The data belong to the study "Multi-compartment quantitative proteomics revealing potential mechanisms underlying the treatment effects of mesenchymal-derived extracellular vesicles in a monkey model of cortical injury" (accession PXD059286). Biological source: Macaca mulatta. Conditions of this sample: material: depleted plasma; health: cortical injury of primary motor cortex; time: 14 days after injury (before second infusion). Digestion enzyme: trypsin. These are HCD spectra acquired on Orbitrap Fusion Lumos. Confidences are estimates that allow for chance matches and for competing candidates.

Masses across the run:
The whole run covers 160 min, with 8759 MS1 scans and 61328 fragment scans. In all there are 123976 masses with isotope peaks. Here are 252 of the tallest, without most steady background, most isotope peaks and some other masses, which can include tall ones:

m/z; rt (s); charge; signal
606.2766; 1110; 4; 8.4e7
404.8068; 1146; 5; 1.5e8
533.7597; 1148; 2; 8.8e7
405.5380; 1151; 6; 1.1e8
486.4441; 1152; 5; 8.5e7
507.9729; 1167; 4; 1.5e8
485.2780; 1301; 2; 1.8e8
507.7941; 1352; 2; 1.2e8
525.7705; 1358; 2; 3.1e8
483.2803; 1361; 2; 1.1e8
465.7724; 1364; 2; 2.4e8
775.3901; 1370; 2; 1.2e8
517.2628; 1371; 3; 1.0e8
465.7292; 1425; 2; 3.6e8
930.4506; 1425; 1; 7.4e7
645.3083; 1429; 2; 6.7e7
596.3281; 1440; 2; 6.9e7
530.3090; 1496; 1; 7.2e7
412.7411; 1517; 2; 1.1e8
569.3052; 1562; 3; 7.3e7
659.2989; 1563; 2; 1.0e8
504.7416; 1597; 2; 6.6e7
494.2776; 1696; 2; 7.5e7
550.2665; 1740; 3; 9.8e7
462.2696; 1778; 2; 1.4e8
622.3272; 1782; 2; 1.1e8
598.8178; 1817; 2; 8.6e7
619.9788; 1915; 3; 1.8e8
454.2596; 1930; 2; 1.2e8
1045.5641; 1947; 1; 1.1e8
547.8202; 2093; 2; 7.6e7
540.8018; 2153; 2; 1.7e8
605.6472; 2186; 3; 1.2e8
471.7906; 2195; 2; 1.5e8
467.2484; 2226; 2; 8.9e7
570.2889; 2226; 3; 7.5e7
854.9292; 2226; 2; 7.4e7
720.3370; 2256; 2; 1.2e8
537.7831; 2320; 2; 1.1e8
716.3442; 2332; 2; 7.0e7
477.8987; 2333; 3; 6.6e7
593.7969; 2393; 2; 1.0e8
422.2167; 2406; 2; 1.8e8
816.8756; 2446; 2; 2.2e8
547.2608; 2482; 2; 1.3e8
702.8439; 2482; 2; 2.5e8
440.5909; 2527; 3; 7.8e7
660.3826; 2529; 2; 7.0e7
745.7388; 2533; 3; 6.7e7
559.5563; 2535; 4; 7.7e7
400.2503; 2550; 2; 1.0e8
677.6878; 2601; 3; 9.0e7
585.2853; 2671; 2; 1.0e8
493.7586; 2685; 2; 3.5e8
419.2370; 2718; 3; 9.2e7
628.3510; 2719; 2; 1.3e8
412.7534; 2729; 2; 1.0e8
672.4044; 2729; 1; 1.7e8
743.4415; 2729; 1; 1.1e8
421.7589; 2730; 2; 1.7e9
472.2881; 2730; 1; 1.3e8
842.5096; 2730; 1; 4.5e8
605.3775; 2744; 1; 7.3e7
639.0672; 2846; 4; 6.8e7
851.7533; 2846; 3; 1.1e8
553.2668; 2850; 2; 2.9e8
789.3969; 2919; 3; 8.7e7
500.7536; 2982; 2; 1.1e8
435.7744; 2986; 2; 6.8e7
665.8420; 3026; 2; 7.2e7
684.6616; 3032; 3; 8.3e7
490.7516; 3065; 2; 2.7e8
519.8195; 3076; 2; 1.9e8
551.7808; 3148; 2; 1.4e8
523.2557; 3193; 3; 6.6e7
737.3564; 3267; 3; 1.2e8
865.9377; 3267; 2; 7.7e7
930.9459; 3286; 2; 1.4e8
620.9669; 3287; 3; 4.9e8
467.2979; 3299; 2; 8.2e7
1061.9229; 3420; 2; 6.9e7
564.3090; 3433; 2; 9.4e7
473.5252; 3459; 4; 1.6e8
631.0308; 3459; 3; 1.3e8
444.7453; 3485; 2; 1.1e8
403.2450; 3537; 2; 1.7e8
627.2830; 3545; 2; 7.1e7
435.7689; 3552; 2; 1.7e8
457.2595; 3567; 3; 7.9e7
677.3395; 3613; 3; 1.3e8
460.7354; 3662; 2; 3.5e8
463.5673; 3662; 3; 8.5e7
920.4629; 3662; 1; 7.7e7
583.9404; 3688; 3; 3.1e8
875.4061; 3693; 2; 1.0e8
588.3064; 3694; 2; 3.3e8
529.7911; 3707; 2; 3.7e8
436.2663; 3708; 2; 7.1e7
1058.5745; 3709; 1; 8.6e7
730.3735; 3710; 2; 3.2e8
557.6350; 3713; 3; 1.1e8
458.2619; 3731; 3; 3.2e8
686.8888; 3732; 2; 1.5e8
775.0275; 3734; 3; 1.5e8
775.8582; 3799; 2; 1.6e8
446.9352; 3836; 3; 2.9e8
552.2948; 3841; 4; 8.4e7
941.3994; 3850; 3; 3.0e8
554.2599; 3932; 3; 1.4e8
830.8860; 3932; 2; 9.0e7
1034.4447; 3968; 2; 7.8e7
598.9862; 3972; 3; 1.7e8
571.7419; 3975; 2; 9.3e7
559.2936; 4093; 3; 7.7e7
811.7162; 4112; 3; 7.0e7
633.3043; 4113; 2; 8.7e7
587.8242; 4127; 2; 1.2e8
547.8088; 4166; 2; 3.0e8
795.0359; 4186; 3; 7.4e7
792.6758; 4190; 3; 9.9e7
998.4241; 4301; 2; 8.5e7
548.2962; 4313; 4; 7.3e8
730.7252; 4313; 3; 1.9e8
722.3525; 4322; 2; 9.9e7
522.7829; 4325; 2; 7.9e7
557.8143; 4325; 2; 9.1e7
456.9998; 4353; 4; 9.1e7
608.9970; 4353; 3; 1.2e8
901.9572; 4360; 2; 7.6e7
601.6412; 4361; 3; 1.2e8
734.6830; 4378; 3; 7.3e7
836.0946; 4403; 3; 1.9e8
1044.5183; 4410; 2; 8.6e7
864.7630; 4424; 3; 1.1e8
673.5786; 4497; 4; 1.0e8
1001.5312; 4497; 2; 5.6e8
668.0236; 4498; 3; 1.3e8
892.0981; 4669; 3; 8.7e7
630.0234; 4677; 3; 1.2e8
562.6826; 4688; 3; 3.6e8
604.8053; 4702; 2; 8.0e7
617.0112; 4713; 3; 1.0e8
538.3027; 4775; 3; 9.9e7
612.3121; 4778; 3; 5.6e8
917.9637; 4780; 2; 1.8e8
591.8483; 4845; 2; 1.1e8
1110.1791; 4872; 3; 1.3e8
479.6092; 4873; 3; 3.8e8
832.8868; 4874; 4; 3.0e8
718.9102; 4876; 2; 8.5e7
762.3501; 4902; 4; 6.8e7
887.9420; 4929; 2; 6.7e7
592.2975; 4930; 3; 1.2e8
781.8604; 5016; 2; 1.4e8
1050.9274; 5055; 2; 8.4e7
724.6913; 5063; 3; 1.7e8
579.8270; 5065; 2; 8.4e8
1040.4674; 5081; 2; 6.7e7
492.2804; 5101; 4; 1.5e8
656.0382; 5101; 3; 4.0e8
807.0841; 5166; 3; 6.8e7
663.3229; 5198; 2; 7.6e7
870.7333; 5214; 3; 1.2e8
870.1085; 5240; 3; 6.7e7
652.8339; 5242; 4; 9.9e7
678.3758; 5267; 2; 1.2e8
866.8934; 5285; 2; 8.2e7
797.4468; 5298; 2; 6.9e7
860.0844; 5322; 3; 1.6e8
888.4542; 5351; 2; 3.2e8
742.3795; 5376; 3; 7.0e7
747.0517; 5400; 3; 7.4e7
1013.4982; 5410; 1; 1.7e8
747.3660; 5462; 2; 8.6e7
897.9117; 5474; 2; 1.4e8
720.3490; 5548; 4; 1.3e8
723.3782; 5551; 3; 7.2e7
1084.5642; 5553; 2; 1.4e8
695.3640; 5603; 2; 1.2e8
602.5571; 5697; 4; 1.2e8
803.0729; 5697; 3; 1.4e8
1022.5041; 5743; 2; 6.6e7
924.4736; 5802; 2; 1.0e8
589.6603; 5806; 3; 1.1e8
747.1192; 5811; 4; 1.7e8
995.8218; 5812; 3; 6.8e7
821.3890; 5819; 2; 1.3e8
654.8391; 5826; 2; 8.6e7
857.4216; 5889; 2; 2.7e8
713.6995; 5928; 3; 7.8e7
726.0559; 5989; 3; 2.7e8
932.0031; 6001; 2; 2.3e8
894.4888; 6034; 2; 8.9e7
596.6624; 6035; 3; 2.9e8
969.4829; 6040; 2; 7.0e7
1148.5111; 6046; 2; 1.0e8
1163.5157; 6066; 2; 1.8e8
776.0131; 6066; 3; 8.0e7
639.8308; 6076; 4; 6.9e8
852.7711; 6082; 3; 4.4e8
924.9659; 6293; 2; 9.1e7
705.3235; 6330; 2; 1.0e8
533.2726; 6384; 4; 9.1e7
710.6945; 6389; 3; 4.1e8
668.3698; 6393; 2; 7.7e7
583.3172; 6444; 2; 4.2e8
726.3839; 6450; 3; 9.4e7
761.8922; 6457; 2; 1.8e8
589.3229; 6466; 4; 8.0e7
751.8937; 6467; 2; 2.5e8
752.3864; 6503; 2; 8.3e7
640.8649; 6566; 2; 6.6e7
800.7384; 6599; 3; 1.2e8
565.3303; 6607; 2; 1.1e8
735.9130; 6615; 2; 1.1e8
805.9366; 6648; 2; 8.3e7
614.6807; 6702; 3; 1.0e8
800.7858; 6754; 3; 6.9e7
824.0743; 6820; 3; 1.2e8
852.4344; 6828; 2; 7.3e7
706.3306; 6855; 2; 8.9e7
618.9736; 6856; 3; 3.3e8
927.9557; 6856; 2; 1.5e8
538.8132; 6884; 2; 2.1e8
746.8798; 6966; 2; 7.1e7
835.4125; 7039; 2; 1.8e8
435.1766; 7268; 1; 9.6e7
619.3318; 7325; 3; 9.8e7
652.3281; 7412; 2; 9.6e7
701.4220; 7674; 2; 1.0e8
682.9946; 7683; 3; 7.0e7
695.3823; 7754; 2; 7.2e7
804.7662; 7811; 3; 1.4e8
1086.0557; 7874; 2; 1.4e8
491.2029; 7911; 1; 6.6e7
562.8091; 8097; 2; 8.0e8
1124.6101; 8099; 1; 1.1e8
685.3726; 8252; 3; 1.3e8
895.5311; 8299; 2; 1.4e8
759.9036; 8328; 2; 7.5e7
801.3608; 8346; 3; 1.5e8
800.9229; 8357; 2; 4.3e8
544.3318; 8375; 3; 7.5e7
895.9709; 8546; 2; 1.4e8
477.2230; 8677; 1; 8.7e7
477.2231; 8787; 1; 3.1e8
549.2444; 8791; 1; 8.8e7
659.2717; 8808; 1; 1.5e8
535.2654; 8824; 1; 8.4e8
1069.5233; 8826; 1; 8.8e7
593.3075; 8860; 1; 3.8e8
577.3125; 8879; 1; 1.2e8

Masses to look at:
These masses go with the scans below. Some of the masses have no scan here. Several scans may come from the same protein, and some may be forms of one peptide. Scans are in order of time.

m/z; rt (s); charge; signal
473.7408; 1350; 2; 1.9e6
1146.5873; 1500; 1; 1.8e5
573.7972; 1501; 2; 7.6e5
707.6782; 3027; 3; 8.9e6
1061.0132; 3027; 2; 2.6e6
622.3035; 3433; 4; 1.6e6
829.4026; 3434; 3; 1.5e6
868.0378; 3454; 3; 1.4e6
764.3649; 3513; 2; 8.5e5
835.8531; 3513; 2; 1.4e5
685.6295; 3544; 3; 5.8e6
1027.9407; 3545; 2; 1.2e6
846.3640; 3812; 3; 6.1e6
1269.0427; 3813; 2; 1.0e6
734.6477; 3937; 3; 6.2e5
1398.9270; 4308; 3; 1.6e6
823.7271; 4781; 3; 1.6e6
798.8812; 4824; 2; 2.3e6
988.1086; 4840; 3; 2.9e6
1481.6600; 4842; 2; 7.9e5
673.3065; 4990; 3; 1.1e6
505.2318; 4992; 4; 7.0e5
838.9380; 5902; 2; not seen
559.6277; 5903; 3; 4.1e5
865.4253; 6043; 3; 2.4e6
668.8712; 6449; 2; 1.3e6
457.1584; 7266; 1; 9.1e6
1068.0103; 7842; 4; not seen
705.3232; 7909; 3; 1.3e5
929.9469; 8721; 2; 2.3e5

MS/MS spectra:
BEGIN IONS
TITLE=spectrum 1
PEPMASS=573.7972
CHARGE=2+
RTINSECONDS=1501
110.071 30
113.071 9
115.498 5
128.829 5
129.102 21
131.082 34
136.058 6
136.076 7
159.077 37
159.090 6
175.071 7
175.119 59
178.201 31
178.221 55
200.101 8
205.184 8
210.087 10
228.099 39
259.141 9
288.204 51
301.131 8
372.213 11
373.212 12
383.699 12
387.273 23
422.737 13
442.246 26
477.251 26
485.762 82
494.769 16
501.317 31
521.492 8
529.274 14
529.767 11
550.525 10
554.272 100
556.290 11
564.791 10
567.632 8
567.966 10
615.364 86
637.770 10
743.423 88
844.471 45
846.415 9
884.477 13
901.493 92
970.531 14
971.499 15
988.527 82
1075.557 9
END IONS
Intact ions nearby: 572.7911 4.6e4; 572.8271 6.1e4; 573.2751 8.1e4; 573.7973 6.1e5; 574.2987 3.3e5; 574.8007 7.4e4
Ion assignments: 131.082 = a_2 | 159.077 = b_2 | 175.071 = internal SS | 175.119 = y_1 | 228.099 = b_3-H2O | 288.204 = y_2 | 372.213 = y_6++ | 387.273 = y_3 | 422.737 = y_7++ | 442.246 = y_8-H2O++ | 485.762 = y_9-H2O++ | 494.769 = y_9++ | 501.317 = y_4 | 529.274 = y_10-H2O++ | 529.767 = y_10-NH3++ | 564.791 = p-H2O++ | 615.364 = y_5 | 743.423 = y_6 | 844.471 = y_7 | 884.477 = y_8-NH3 | 901.493 = y_8 | 971.499 = y_9-NH3 | 988.527 = y_9 | 1075.557 = y_10
Candidates, best first: {"ASSGTQNNVLR": 0.99}
Protein: Complement component C7 (C7, A0A1D5Q0A8)

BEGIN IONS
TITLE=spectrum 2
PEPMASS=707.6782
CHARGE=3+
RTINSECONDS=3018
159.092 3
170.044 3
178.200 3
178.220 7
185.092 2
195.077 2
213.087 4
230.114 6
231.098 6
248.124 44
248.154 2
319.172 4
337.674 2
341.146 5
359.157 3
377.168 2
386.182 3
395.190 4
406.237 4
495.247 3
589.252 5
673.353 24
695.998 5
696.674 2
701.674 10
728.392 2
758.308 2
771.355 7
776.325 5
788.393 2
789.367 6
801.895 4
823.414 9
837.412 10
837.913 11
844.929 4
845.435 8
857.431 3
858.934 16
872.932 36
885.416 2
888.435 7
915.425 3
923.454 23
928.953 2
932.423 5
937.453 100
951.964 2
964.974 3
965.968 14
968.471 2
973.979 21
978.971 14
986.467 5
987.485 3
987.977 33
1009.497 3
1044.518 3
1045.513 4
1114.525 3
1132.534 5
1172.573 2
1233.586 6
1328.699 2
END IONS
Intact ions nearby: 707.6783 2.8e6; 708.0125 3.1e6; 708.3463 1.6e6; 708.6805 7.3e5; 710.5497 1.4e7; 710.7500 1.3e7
Ion assignments: 230.114 = y_2-H2O | 231.098 = y_2-NH3 | 248.124 = y_2 | 359.157 = y_3-H2O | 377.168 = y_3 | 386.182 = b_7-H2O++ | 395.190 = b_7++ | 495.247 = b_9++ | 589.252 = b_5 | 673.353 = b_12++ | 701.674 = p-H2O+++ | 758.308 = y_7-H2O | 771.355 = b_7-H2O | 776.325 = y_7 | 789.367 = b_7 | 801.895 = b_14++ | 837.412 = b_15++ | 837.913 = b_15++ isotope | 872.932 = b_16++ | 888.435 = b_8 | 932.423 = y_8 | 937.453 = b_17++ | 978.971 = b_18-H2O++ | 987.977 = b_18++ | 1045.513 = y_9 | 1114.525 = y_10-H2O | 1132.534 = y_10 | 1172.573 = b_11-NH3 | 1233.586 = y_11
Candidates, best first: {"C(+57.02)RGQSISVTSIRPC(+57.02)AAETQ": 0.99}
Protein: Complement component C7 (C7, A0A1D5Q0A8)

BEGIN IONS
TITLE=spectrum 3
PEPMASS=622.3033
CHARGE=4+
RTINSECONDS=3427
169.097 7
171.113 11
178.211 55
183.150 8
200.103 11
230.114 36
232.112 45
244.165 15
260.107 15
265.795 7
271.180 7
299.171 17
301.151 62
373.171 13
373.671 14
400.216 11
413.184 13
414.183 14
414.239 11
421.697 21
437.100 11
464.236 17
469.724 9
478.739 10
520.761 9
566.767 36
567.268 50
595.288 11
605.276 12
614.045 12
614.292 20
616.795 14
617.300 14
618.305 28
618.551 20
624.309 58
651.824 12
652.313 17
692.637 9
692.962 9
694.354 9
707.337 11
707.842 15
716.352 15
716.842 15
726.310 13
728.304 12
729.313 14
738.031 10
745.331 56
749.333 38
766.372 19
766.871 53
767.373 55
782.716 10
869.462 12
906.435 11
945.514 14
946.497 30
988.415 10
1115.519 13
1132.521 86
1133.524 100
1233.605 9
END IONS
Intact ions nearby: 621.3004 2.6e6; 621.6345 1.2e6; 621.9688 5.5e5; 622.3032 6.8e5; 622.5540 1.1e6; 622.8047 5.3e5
Ion assignments: 232.112 = a_2 | 260.107 = b_2 | 299.171 = internal QAV | 301.151 = internal TQA | 373.171 = b_6++ | 413.184 = b_7-NH3++ | 414.239 = internal LTQA | 421.697 = b_7++ | 469.724 = b_8-NH3++ | 566.767 = y_8++ | 567.268 = y_8++ isotope | 651.824 = y_10++ | 707.337 = y_11-NH3++ | 707.842 = y_11-NH3++ isotope | 728.304 = b_6-NH3 | 745.331 = b_6 | 766.372 = y_12++ | 906.435 = y_6 | 1132.521 = y_8 | 1133.524 = y_8 isotope
Candidates, best first: {"C(+57.02)VQKDNPLTQAVPEC(+57.02)QRWEK": 0.90}
Protein: Complement component C7 (C7, A0A1D5Q0A8)

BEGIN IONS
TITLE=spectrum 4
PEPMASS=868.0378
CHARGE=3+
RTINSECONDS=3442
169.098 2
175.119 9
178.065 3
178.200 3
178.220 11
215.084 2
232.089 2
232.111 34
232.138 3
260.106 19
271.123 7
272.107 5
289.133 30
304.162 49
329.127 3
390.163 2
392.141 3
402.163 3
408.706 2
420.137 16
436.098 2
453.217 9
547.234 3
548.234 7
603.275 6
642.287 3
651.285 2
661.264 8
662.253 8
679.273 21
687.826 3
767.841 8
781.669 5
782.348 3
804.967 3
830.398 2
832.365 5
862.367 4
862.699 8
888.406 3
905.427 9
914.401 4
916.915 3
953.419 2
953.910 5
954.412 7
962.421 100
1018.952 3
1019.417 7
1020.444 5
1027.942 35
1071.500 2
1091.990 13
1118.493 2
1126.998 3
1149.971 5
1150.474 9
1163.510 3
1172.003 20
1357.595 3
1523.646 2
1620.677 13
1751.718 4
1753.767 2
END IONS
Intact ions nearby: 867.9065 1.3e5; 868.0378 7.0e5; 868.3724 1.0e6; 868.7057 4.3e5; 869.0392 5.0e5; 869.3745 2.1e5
Ion assignments: 175.119 = y_1 | 232.111 = a_2 | 260.106 = b_2 | 289.133 = internal C(+57.02)K | 304.162 = y_2 | 390.163 = internal PYE | 392.141 = a_3 | 402.163 = y_3-NH3 | 420.137 = b_3 | 453.217 = y_7++ | 548.234 = b_4 | 661.264 = b_5-H2O | 662.253 = b_5-NH3 | 679.273 = b_5 | 687.826 = y_12++ | 767.841 = y_13++ | 781.669 = y_19+++ | 832.365 = y_14++ | 862.367 = p-NH3+++ | 862.699 = p-NH3+++ isotope | 888.406 = y_7-NH3 | 905.427 = y_7 | 953.419 = y_16-H2O++ | 953.910 = y_16-NH3++ | 954.412 = y_16-NH3++ isotope | 962.421 = y_16++ | 1020.444 = y_8 | 1027.942 = y_17++ | 1091.990 = y_18++ | 1149.971 = b_19++ | 1150.474 = b_19++ isotope | 1172.003 = y_19++
Candidates, best first: {"C(+57.02)VC(+57.02)KMPYEC(+57.02)GPSLDVC(+57.02)ARDER": 0.99}
Protein: Complement component C7 (C7, A0A1D5Q0A8)

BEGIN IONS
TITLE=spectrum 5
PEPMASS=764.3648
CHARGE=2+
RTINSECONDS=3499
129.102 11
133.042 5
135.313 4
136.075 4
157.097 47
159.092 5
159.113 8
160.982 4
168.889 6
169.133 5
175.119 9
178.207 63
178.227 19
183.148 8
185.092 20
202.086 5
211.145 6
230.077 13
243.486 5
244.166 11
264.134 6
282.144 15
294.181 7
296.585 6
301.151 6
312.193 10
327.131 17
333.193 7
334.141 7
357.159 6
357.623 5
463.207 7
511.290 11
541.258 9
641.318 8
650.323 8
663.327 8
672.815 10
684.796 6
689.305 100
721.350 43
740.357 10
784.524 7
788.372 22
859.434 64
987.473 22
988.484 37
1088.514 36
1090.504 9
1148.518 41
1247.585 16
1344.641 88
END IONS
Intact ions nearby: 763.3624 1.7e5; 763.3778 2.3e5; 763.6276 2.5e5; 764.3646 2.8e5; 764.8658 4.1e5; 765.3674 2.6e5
Ion assignments: 133.042 = imm(C(cam)) | 175.119 = y_1 | 202.086 = a_2 | 230.077 = b_2 | 294.181 = internal PLT-H2O | 301.151 = internal TQA | 312.193 = internal PLT | 327.131 = b_3 | 463.207 = y_3 | 511.290 = internal PLTQA | 541.258 = b_5 | 641.318 = y_11-NH3++ | 689.305 = y_5 | 740.357 = b_7 | 788.372 = y_6 | 987.473 = y_8 | 1088.514 = y_9
Candidates, best first: {"DNPLTQAVPEC(+57.02)QR": 0.99}
Protein: Complement component C7 (C7, A0A1D5Q0A8)

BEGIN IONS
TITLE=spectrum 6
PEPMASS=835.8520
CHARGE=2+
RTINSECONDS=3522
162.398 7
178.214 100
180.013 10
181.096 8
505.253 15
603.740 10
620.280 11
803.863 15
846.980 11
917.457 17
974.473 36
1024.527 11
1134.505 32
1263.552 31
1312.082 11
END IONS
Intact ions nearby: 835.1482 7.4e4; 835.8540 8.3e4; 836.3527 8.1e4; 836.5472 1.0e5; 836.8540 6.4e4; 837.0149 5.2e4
Ion assignments: 181.096 = b_2-CH4SO | 505.253 = y_4 | 620.280 = y_5 | 917.457 = y_8 | 974.473 = y_9 | 1134.505 = y_10 | 1263.552 = y_11
Candidates, best first: {"M(+15.99)PYEC(+57.02)GPSLDVC(+57.02)AR": 0.90}
Protein: Complement component C7 (C7, A0A1D5Q0A8)

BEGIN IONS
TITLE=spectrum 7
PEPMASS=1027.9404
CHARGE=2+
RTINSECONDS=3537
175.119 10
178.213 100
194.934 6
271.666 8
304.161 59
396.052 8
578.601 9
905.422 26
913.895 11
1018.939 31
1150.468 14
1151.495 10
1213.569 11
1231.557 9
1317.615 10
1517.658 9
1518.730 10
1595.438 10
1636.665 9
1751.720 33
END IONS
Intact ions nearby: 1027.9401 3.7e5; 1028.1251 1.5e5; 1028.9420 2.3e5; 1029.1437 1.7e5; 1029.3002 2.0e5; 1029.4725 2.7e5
Relative to scan 4, the neutral mass is about 547.23 Da lighter. The peaks in common include that scan's y_1, y_2 and y_7.
Ion assignments: 175.119 = y_1 | 304.161 = y_2 | 905.422 = y_7 | 913.895 = y_15++ | 1018.939 = p-H2O++ | 1150.468 = b_10 | 1317.615 = y_11 | 1517.658 = y_13-NH3 | 1636.665 = b_14 | 1751.720 = b_15
Candidates, best first: {"MPYEC(+57.02)GPSLDVC(+57.02)ARDER": 0.90}
Protein: Complement component C7 (C7, A0A1D5Q0A8)

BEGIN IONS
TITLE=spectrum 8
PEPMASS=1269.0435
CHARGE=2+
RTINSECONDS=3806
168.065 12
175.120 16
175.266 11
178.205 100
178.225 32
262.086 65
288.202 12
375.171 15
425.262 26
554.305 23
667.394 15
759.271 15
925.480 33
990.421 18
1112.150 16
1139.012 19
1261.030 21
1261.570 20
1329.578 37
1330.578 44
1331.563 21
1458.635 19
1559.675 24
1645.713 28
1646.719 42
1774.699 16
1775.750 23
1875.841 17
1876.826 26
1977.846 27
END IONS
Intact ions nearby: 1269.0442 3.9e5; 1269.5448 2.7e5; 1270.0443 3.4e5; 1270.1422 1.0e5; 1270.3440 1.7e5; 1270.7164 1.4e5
Ion assignments: 175.120 = y_1 | 262.086 = b_2 | 288.202 = y_2 | 375.171 = b_3 | 425.262 = y_3 | 554.305 = y_4 | 667.394 = y_5 | 925.480 = y_7 | 1329.578 = y_10 | 1330.578 = y_10 isotope | 1645.713 = y_13 | 1646.719 = y_13 isotope
Candidates, best first: {"TC(+57.02)IGETTESTQC(+57.02)EDEELEHLR": 0.99}
Protein: Complement component C7 (C7, A0A1D5Q0A8)

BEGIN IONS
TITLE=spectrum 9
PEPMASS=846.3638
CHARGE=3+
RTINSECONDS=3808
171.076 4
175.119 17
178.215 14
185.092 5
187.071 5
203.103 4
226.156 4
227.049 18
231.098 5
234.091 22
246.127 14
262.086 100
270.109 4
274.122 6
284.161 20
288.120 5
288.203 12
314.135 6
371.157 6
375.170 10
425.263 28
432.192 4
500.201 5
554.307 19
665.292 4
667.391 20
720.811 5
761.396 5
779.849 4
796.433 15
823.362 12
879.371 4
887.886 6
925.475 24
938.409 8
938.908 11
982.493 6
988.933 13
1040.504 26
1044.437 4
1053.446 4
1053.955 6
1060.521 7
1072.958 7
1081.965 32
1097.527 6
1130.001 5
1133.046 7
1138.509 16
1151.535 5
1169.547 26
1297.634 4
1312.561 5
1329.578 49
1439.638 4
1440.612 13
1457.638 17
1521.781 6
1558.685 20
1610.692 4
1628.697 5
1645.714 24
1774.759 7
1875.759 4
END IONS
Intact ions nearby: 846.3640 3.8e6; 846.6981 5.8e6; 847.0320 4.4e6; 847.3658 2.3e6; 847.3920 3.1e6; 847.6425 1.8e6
The same neutral mass as scan 8, in a different charge state and at about the same time. The peaks in common include that scan's y_1, y_2, y_3, y_4, y_5, y_7, y_10 and y_13.
Ion assignments: 175.119 = y_1 | 185.092 = internal TT-H2O | 187.071 = internal GE | 203.103 = internal TT | 231.098 = internal ET | 234.091 = a_2 | 246.127 = internal C(+57.02)I-CO | 262.086 = b_2 | 270.109 = internal GET-H2O | 274.122 = internal C(+57.02)I | 288.120 = internal GET | 288.203 = y_2 | 375.170 = b_3 | 425.263 = y_3 | 432.192 = b_4 | 554.307 = y_4 | 665.292 = y_10++ | 667.391 = y_5 | 720.811 = y_11-NH3++ | 779.849 = y_12++ | 796.433 = y_6 | 823.362 = y_13++ | 879.371 = y_14-NH3++ | 887.886 = y_14++ | 925.475 = y_7 | 938.409 = y_15++ | 938.908 = y_15++ isotope | 988.933 = y_16++ | 1040.504 = y_8 | 1053.446 = y_17++ | 1053.955 = y_17++ isotope | 1072.958 = y_18-H2O++ | 1081.965 = y_18++ | 1130.001 = y_19-NH3++ | 1138.509 = y_19++ | 1151.535 = y_9-H2O | 1169.547 = y_9 | 1312.561 = y_10-NH3 | 1329.578 = y_10 | 1439.638 = y_11-H2O | 1440.612 = y_11-NH3 | 1457.638 = y_11 | 1558.685 = y_12 | 1628.697 = y_13-NH3 | 1645.714 = y_13 | 1774.759 = y_14
Candidates, best first: {"TC(+57.02)IGETTESTQC(+57.02)EDEELEHLR": 0.99}
Protein: Complement component C7 (C7, A0A1D5Q0A8)

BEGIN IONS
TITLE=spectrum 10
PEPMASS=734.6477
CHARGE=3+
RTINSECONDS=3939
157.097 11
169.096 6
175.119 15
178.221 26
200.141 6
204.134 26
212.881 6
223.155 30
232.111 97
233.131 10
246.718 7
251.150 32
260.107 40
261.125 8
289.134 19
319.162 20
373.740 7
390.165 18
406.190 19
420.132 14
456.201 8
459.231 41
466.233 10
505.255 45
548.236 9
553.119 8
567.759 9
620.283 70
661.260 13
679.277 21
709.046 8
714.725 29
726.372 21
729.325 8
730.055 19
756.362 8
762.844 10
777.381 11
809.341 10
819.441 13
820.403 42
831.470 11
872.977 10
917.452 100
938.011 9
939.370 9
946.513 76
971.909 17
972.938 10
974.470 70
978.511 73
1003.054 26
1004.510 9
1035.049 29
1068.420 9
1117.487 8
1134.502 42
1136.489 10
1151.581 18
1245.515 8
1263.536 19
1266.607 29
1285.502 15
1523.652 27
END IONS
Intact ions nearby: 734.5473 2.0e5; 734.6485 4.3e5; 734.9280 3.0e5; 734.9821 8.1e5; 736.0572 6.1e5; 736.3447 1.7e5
Compared with scan 4, this peptide measures about 400.17 Da lighter. The peaks in common include scan 4's b_2, b_3, b_4, b_5 and y_1. Shifted by that mass, divided by the ion's charge: scan 4's y_7 to 505.255 (y_4 here), y_8 to 620.283 (y_5 here), y_13++ to 567.759 (y_10++ here), y_19++ to 971.909 (y_16++ here).
Ion assignments: 175.119 = y_1 | 232.111 = a_2 | 260.107 = b_2 | 261.125 = internal PY | 289.134 = internal C(+57.02)K | 390.165 = internal PYE | 406.190 = y_3 | 420.132 = b_3 | 459.231 = y_8++ | 505.255 = y_4 | 548.236 = b_4 | 567.759 = y_10++ | 620.283 = y_5 | 661.260 = b_5-H2O | 679.277 = b_5 | 820.403 = y_7 | 917.452 = y_8 | 939.370 = b_7 | 971.909 = y_16++ | 974.470 = y_9 | 1068.420 = b_8 | 1117.487 = y_10-NH3 | 1134.502 = y_10 | 1245.515 = y_11-H2O | 1263.536 = y_11 | 1285.502 = b_10 | 1523.652 = y_13
Candidates, best first: {"C(+57.02)VC(+57.02)KMPYEC(+57.02)GPSLDVC(+57.02)AR": 0.99}
Protein: Complement component C7 (C7, A0A1D5Q0A8)

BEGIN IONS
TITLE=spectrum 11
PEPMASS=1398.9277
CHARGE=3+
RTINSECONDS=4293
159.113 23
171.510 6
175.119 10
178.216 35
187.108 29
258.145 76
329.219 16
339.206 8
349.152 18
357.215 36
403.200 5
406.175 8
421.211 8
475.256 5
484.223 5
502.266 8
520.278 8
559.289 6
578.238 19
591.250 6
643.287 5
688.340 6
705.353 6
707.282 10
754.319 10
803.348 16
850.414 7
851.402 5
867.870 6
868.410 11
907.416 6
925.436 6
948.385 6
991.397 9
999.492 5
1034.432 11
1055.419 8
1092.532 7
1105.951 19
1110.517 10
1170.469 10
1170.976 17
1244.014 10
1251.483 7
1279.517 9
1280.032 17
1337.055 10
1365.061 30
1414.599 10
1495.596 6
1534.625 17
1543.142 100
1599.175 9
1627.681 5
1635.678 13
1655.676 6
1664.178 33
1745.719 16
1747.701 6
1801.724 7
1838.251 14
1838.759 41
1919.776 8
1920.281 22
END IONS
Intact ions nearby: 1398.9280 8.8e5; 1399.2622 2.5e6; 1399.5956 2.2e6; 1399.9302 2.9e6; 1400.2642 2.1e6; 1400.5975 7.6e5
Ion assignments: 159.113 = a_2 | 175.119 = y_1 | 187.108 = b_2 | 258.145 = b_3 | 329.219 = a_4 | 339.206 = b_4-H2O | 349.152 = internal YGQ | 357.215 = b_4 | 406.175 = internal GQYG | 502.266 = b_5-H2O | 520.278 = b_5 | 559.289 = b_6-H2O | 578.238 = y_5 | 688.340 = b_7-NH3 | 705.353 = b_7 | 707.282 = y_6 | 803.348 = y_14++ | 850.414 = b_8-H2O | 851.402 = b_8-NH3 | 867.870 = y_15++ | 868.410 = b_8 | 907.416 = b_9-H2O | 925.436 = b_9 | 991.397 = y_17++ | 1034.432 = y_9 | 1055.419 = y_18++ | 1092.532 = b_11-H2O | 1105.951 = y_19++ | 1110.517 = b_11 | 1170.469 = y_20++ | 1170.976 = y_20++ isotope | 1244.014 = y_21++ | 1251.483 = y_11 | 1279.517 = y_22++ | 1365.061 = y_24++ | 1414.599 = y_25++ | 1534.625 = y_27-NH3++ | 1543.142 = y_27++ | 1635.678 = y_29++ | 1655.676 = y_30-NH3++ | 1664.178 = y_30++ | 1745.719 = y_31++ | 1838.251 = y_33++ | 1838.759 = y_33++ isotope | 1919.776 = y_34++ | 1920.281 = y_34++ isotope
Candidates, best first: {"SVAVYGQYGGQPC(+57.02)VGNAFETQSC(+57.02)EPTRGC(+57.02)PTEEGC(+57.02)GER": 0.99}
Protein: Complement component C7 (C7, A0A1D5Q0A8)

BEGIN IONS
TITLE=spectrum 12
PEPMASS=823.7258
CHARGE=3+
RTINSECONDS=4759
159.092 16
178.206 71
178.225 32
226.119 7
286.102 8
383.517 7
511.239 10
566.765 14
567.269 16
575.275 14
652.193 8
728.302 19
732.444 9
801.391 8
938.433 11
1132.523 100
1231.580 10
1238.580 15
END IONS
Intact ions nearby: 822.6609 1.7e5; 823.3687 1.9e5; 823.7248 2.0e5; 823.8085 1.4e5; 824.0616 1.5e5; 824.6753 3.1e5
Ion assignments: 159.092 = imm(W) | 511.239 = b_9-H2O++ | 566.765 = y_8++ | 567.269 = y_8++ isotope | 575.275 = b_10-H2O++ | 728.302 = b_6 | 938.433 = b_8 | 1132.523 = y_8 | 1231.580 = y_9 | 1238.580 = b_11
Candidates, best first: {"C(+57.02)VQKDN(-17.03)PLTQAVPEC(+57.02)QRWEK": 0.20, "C(+57.02)VQ(-17.03)KDNPLTQAVPEC(+57.02)QRWEK": 0.15, "other": 0.65}
The peaks do not settle the modification site.
Protein: Complement component C7 (C7, A0A1D5Q0A8), if the peptide is right

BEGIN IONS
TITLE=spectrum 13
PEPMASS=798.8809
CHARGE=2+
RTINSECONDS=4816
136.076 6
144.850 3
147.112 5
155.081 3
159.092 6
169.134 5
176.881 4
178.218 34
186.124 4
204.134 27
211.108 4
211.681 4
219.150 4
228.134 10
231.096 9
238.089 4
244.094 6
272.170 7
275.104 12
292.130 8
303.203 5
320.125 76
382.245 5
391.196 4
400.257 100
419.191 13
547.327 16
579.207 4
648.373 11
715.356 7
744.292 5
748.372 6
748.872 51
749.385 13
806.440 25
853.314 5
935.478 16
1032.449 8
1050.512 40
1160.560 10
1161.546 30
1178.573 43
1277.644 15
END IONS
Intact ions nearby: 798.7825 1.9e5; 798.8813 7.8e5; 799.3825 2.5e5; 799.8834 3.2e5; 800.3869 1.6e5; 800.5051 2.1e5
Ion assignments: 147.112 = y_1 | 186.124 = y_2-H2O | 204.134 = y_2 | 228.134 = internal VQ | 244.094 = internal QD | 292.130 = a_3 | 303.203 = y_3 | 320.125 = b_3 | 382.245 = y_4-H2O | 391.196 = a_4 | 400.257 = y_4 | 419.191 = b_4 | 547.327 = y_5 | 648.373 = y_6 | 806.440 = y_8 | 935.478 = y_9 | 1050.512 = y_10 | 1160.560 = y_11-H2O | 1161.546 = y_11-NH3 | 1178.573 = y_11 | 1277.644 = y_12
Candidates, best first: {"DGFVQDEGTTFPVGK": 0.99}
Protein: Complement component C7 (C7, A0A1D5Q0A8)

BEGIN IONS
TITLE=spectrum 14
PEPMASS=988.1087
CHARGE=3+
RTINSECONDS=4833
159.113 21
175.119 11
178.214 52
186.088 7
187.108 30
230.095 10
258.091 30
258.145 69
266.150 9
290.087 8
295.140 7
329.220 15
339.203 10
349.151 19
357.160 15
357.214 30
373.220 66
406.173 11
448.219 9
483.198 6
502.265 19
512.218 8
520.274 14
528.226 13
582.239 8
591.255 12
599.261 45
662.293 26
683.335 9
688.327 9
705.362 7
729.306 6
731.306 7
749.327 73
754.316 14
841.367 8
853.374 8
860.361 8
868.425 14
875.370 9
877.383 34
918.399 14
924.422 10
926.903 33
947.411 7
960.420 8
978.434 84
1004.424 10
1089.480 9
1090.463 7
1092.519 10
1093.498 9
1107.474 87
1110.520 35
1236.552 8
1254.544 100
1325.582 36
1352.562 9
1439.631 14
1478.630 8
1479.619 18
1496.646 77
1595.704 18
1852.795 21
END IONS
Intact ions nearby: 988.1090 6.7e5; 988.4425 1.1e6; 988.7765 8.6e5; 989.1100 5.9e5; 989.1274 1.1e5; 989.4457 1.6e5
Compared with scan 11, the neutral mass is about 1232.46 Da lighter. Shared peaks include scan 11's b_2, b_3, b_4, b_5, b_7, b_8, b_11 and y_1. Shifted by that mass, divided by the ion's charge: that scan's y_27++ to 926.903 (y_16++ here).
Ion assignments: 159.113 = a_2 | 175.119 = y_1 | 186.088 = internal GQ | 187.108 = b_2 | 230.095 = internal PC(+57.02)-CO | 258.091 = internal PC(+57.02) | 258.145 = b_3 | 329.220 = a_4 | 339.203 = b_4-H2O | 349.151 = internal YGQ | 357.160 = internal PC(+57.02)V | 357.214 = b_4 | 373.220 = y_3 | 406.173 = internal GQYG | 448.219 = internal VYGQ | 502.265 = y_4 | 512.218 = internal YGQY | 520.274 = b_5 | 528.226 = internal PC(+57.02)VGN | 599.261 = internal PC(+57.02)VGNA | 662.293 = y_5 | 688.327 = b_7-NH3 | 705.362 = b_7 | 749.327 = y_6 | 860.361 = y_7-NH3 | 868.425 = b_8 | 877.383 = y_7 | 926.903 = y_16++ | 960.420 = y_8-H2O | 978.434 = y_8 | 1092.519 = b_11-H2O | 1093.498 = b_11-NH3 | 1107.474 = y_9 | 1110.520 = b_11 | 1254.544 = y_10 | 1325.582 = y_11 | 1439.631 = y_12 | 1478.630 = y_13-H2O | 1479.619 = y_13-NH3 | 1496.646 = y_13 | 1595.704 = y_14 | 1852.795 = y_16
Candidates, best first: {"SVAVYGQYGGQPC(+57.02)VGNAFETQSC(+57.02)EPTR": 0.99}
Protein: Complement component C7 (C7, A0A1D5Q0A8)

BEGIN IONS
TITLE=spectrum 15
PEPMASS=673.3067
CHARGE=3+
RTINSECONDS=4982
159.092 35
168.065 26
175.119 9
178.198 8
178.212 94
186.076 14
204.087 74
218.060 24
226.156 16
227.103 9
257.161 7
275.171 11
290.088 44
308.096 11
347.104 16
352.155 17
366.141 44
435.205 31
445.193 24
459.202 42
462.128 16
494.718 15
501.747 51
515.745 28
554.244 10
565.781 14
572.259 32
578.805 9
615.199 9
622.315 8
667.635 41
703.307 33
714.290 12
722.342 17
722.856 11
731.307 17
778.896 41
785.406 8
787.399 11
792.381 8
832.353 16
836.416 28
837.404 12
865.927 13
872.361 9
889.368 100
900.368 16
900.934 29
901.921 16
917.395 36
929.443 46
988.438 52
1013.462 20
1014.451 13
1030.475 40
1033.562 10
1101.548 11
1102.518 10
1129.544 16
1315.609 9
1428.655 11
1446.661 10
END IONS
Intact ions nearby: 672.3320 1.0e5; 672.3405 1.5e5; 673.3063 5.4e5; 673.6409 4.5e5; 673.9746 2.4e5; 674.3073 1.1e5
Ion assignments: 159.092 = imm(W) | 218.060 = b_2 | 257.161 = y_2-H2O | 275.171 = y_2 | 347.104 = b_3 | 352.155 = y_5++ | 435.205 = y_3 | 445.193 = y_7++ | 459.202 = b_7++ | 462.128 = b_4 | 494.718 = y_8++ | 515.745 = b_8++ | 572.259 = y_4 | 667.635 = p-NH3+++ | 703.307 = y_5 | 714.290 = b_6-NH3 | 722.342 = y_11++ | 731.307 = b_6 | 778.896 = y_12++ | 832.353 = y_6 | 836.416 = y_13++ | 872.361 = b_14++ | 889.368 = y_7 | 900.368 = b_7-NH3 | 900.934 = y_14++ | 917.395 = b_7 | 929.443 = y_15++ | 988.438 = y_8 | 1013.462 = b_8-NH3 | 1030.475 = b_8 | 1101.548 = a_9 | 1129.544 = b_9 | 1315.609 = b_11 | 1428.655 = b_12-H2O | 1446.661 = b_12
Candidates, best first: {"C(+57.02)GEDLRWLVGEMHC(+57.02)QK": 0.99}
Protein: Complement component C7 (C7, A0A1D5Q0A8)

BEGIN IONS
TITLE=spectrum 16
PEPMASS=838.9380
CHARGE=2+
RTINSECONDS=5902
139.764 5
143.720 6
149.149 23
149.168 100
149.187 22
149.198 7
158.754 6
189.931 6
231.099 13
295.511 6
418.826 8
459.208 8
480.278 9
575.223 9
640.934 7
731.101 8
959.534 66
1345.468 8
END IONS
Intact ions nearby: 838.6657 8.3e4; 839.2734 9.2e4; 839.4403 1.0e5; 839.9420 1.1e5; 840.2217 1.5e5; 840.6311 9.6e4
Ion assignments: 231.099 = b_2 | 459.208 = b_4 | 480.278 = y_8++ | 959.534 = y_8
Candidates, best first: {"TELDMKPQGLELFR": 0.60, "other": 0.40}
Protein: Intercellular adhesion molecule 3 (ICAM3, H9Z2L1), if the peptide is right

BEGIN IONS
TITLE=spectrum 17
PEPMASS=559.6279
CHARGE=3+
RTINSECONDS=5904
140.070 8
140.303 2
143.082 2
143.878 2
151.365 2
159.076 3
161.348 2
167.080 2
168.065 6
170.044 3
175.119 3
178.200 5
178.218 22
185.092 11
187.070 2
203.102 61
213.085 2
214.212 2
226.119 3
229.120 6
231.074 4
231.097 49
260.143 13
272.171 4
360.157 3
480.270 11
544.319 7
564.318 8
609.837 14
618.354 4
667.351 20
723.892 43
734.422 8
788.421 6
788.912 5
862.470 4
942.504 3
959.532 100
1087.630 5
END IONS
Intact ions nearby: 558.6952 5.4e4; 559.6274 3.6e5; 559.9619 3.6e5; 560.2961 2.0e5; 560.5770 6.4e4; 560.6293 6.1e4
Ion assignments: 175.119 = y_1 | 203.102 = a_2 | 213.085 = b_2-H2O | 226.119 = internal PQ | 229.120 = internal LD | 231.097 = b_2 | 260.143 = internal MK | 360.157 = internal LDM | 480.270 = y_8++ | 544.319 = y_9++ | 564.318 = y_4 | 609.837 = y_10++ | 667.351 = y_11++ | 723.892 = y_12++ | 734.422 = y_6 | 788.421 = y_13++ | 862.470 = y_7 | 942.504 = y_8-NH3 | 959.532 = y_8 | 1087.630 = y_9
Candidates, best first: {"TELDMKPQGLELFR": 0.99}
Protein: Intercellular adhesion molecule 3 (ICAM3, H9Z2L1)

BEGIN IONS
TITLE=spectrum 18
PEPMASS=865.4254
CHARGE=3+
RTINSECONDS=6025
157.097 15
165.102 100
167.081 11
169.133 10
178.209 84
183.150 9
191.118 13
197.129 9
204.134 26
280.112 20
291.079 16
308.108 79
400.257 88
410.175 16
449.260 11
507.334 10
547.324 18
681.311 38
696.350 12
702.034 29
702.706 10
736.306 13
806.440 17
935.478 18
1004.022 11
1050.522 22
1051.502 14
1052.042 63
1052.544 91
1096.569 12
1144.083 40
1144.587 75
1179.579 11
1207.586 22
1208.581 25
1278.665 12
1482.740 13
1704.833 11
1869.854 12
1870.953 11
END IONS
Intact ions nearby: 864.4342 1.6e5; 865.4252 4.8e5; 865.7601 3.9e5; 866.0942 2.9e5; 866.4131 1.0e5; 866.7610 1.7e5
Relative to scan 13, the neutral mass is about 997.51 Da heavier. Shared peaks include that scan's y_2, y_4, y_5, y_8 and y_9.
Ion assignments: 204.134 = y_2 | 280.112 = a_2 | 308.108 = b_2 | 400.257 = y_4 | 547.324 = y_5 | 806.440 = y_8 | 935.478 = y_9 | 1052.042 = y_20++ | 1052.544 = y_20++ isotope | 1144.083 = y_22++ | 1144.587 = y_22++ isotope
Candidates, best first: {"FC(+57.02)PSPPALKDGFVQDEGTTFPVGK": 0.90}
Protein: Complement component C7 (C7, A0A1D5Q0A8)

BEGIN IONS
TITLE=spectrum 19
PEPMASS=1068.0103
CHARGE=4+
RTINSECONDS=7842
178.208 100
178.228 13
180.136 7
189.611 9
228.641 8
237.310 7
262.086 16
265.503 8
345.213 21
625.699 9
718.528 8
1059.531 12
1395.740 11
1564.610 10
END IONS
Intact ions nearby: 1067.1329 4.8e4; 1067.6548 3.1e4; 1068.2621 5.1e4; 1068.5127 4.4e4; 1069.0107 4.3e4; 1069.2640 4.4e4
Ion assignments: 262.086 = b_2 | 345.213 = y_3 | 1395.740 = y_12
Candidates, best first: {"TC(+57.02)IGETTESTQC(+57.02)EDEELEHLRLLEPHC(+57.02)FPLSLVPTK": 0.60, "other": 0.40}
Protein: Complement component C7 (C7, A0A1D5Q0A8), if the peptide is right

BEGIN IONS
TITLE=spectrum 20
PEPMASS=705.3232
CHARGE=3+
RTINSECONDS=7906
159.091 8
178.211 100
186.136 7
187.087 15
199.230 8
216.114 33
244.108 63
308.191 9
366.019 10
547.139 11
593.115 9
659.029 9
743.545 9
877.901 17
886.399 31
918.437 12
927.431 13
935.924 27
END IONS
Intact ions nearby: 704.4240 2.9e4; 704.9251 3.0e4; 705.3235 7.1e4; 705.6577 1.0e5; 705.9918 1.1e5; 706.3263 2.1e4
Ion assignments: nothing assigned
Candidates, best first: unidentified

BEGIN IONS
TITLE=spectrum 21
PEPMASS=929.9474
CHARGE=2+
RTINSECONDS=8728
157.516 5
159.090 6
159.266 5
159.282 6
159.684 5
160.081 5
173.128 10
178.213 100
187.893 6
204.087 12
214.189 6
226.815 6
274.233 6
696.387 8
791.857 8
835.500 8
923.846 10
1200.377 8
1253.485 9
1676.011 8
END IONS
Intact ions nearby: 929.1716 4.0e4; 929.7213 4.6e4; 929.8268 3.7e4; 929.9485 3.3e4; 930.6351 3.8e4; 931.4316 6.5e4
Ion assignments: nothing assigned
Candidates, best first: not identified

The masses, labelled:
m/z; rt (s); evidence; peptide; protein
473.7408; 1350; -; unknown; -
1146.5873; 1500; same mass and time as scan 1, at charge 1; ASSGTQNNVLR; Complement component C7 (A0A1D5Q0A8)
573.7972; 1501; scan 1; ASSGTQNNVLR; Complement component C7 (A0A1D5Q0A8)
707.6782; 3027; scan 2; C(+57.02)RGQSISVTSIRPC(+57.02)AAETQ; Complement component C7 (A0A1D5Q0A8)
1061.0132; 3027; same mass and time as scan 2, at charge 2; C(+57.02)RGQSISVTSIRPC(+57.02)AAETQ; Complement component C7 (A0A1D5Q0A8)
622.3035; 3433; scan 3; C(+57.02)VQKDNPLTQAVPEC(+57.02)QRWEK; Complement component C7 (A0A1D5Q0A8)
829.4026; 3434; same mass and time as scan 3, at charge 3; C(+57.02)VQKDNPLTQAVPEC(+57.02)QRWEK; Complement component C7 (A0A1D5Q0A8)
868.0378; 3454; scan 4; C(+57.02)VC(+57.02)KMPYEC(+57.02)GPSLDVC(+57.02)ARDER; Complement component C7 (A0A1D5Q0A8)
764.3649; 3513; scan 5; DNPLTQAVPEC(+57.02)QR; Complement component C7 (A0A1D5Q0A8)
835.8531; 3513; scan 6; M(+15.99)PYEC(+57.02)GPSLDVC(+57.02)AR; Complement component C7 (A0A1D5Q0A8)
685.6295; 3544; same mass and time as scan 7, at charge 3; MPYEC(+57.02)GPSLDVC(+57.02)ARDER; Complement component C7 (A0A1D5Q0A8)
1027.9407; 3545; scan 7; MPYEC(+57.02)GPSLDVC(+57.02)ARDER; Complement component C7 (A0A1D5Q0A8)
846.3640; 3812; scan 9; TC(+57.02)IGETTESTQC(+57.02)EDEELEHLR; Complement component C7 (A0A1D5Q0A8)
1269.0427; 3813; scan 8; TC(+57.02)IGETTESTQC(+57.02)EDEELEHLR; Complement component C7 (A0A1D5Q0A8)
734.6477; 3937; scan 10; C(+57.02)VC(+57.02)KMPYEC(+57.02)GPSLDVC(+57.02)AR; Complement component C7 (A0A1D5Q0A8)
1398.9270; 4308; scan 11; SVAVYGQYGGQPC(+57.02)VGNAFETQSC(+57.02)EPTRGC(+57.02)PTEEGC(+57.02)GER; Complement component C7 (A0A1D5Q0A8)
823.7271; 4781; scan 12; C(+57.02)VQKDN(-17.03)PLTQAVPEC(+57.02)QRWEK (only a guess); Complement component C7 (A0A1D5Q0A8), if the peptide is right
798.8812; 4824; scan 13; DGFVQDEGTTFPVGK; Complement component C7 (A0A1D5Q0A8)
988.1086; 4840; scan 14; SVAVYGQYGGQPC(+57.02)VGNAFETQSC(+57.02)EPTR; Complement component C7 (A0A1D5Q0A8)
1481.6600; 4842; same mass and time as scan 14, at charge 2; SVAVYGQYGGQPC(+57.02)VGNAFETQSC(+57.02)EPTR; Complement component C7 (A0A1D5Q0A8)
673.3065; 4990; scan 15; C(+57.02)GEDLRWLVGEMHC(+57.02)QK; Complement component C7 (A0A1D5Q0A8)
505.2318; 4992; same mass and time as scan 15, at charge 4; C(+57.02)GEDLRWLVGEMHC(+57.02)QK; Complement component C7 (A0A1D5Q0A8)
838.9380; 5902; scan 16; TELDMKPQGLELFR (uncertain); ICAM3, if the peptide is right
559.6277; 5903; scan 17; TELDMKPQGLELFR; ICAM3
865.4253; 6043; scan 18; FC(+57.02)PSPPALKDGFVQDEGTTFPVGK; Complement component C7 (A0A1D5Q0A8)
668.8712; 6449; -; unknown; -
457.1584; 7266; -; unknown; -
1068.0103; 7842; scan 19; TC(+57.02)IGETTESTQC(+57.02)EDEELEHLRLLEPHC(+57.02)FPLSLVPTK (uncertain); Complement component C7 (A0A1D5Q0A8), if the peptide is right
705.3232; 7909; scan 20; unknown; -
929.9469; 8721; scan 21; unknown; -

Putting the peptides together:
- Scans 1, 2, 3, 4, 5, 6, 7, 8, 9, 10, 11, 13, 14, 15 and 18: 14 peptides of Complement component C7 (C7, A0A1D5Q0A8). These scans cover residues 63-100, 374-384, 546-566, 582-605, 625-640, 700-719, 725-745 and 837-855 of its 855 residues. Scans 12 and 19 may belong here too.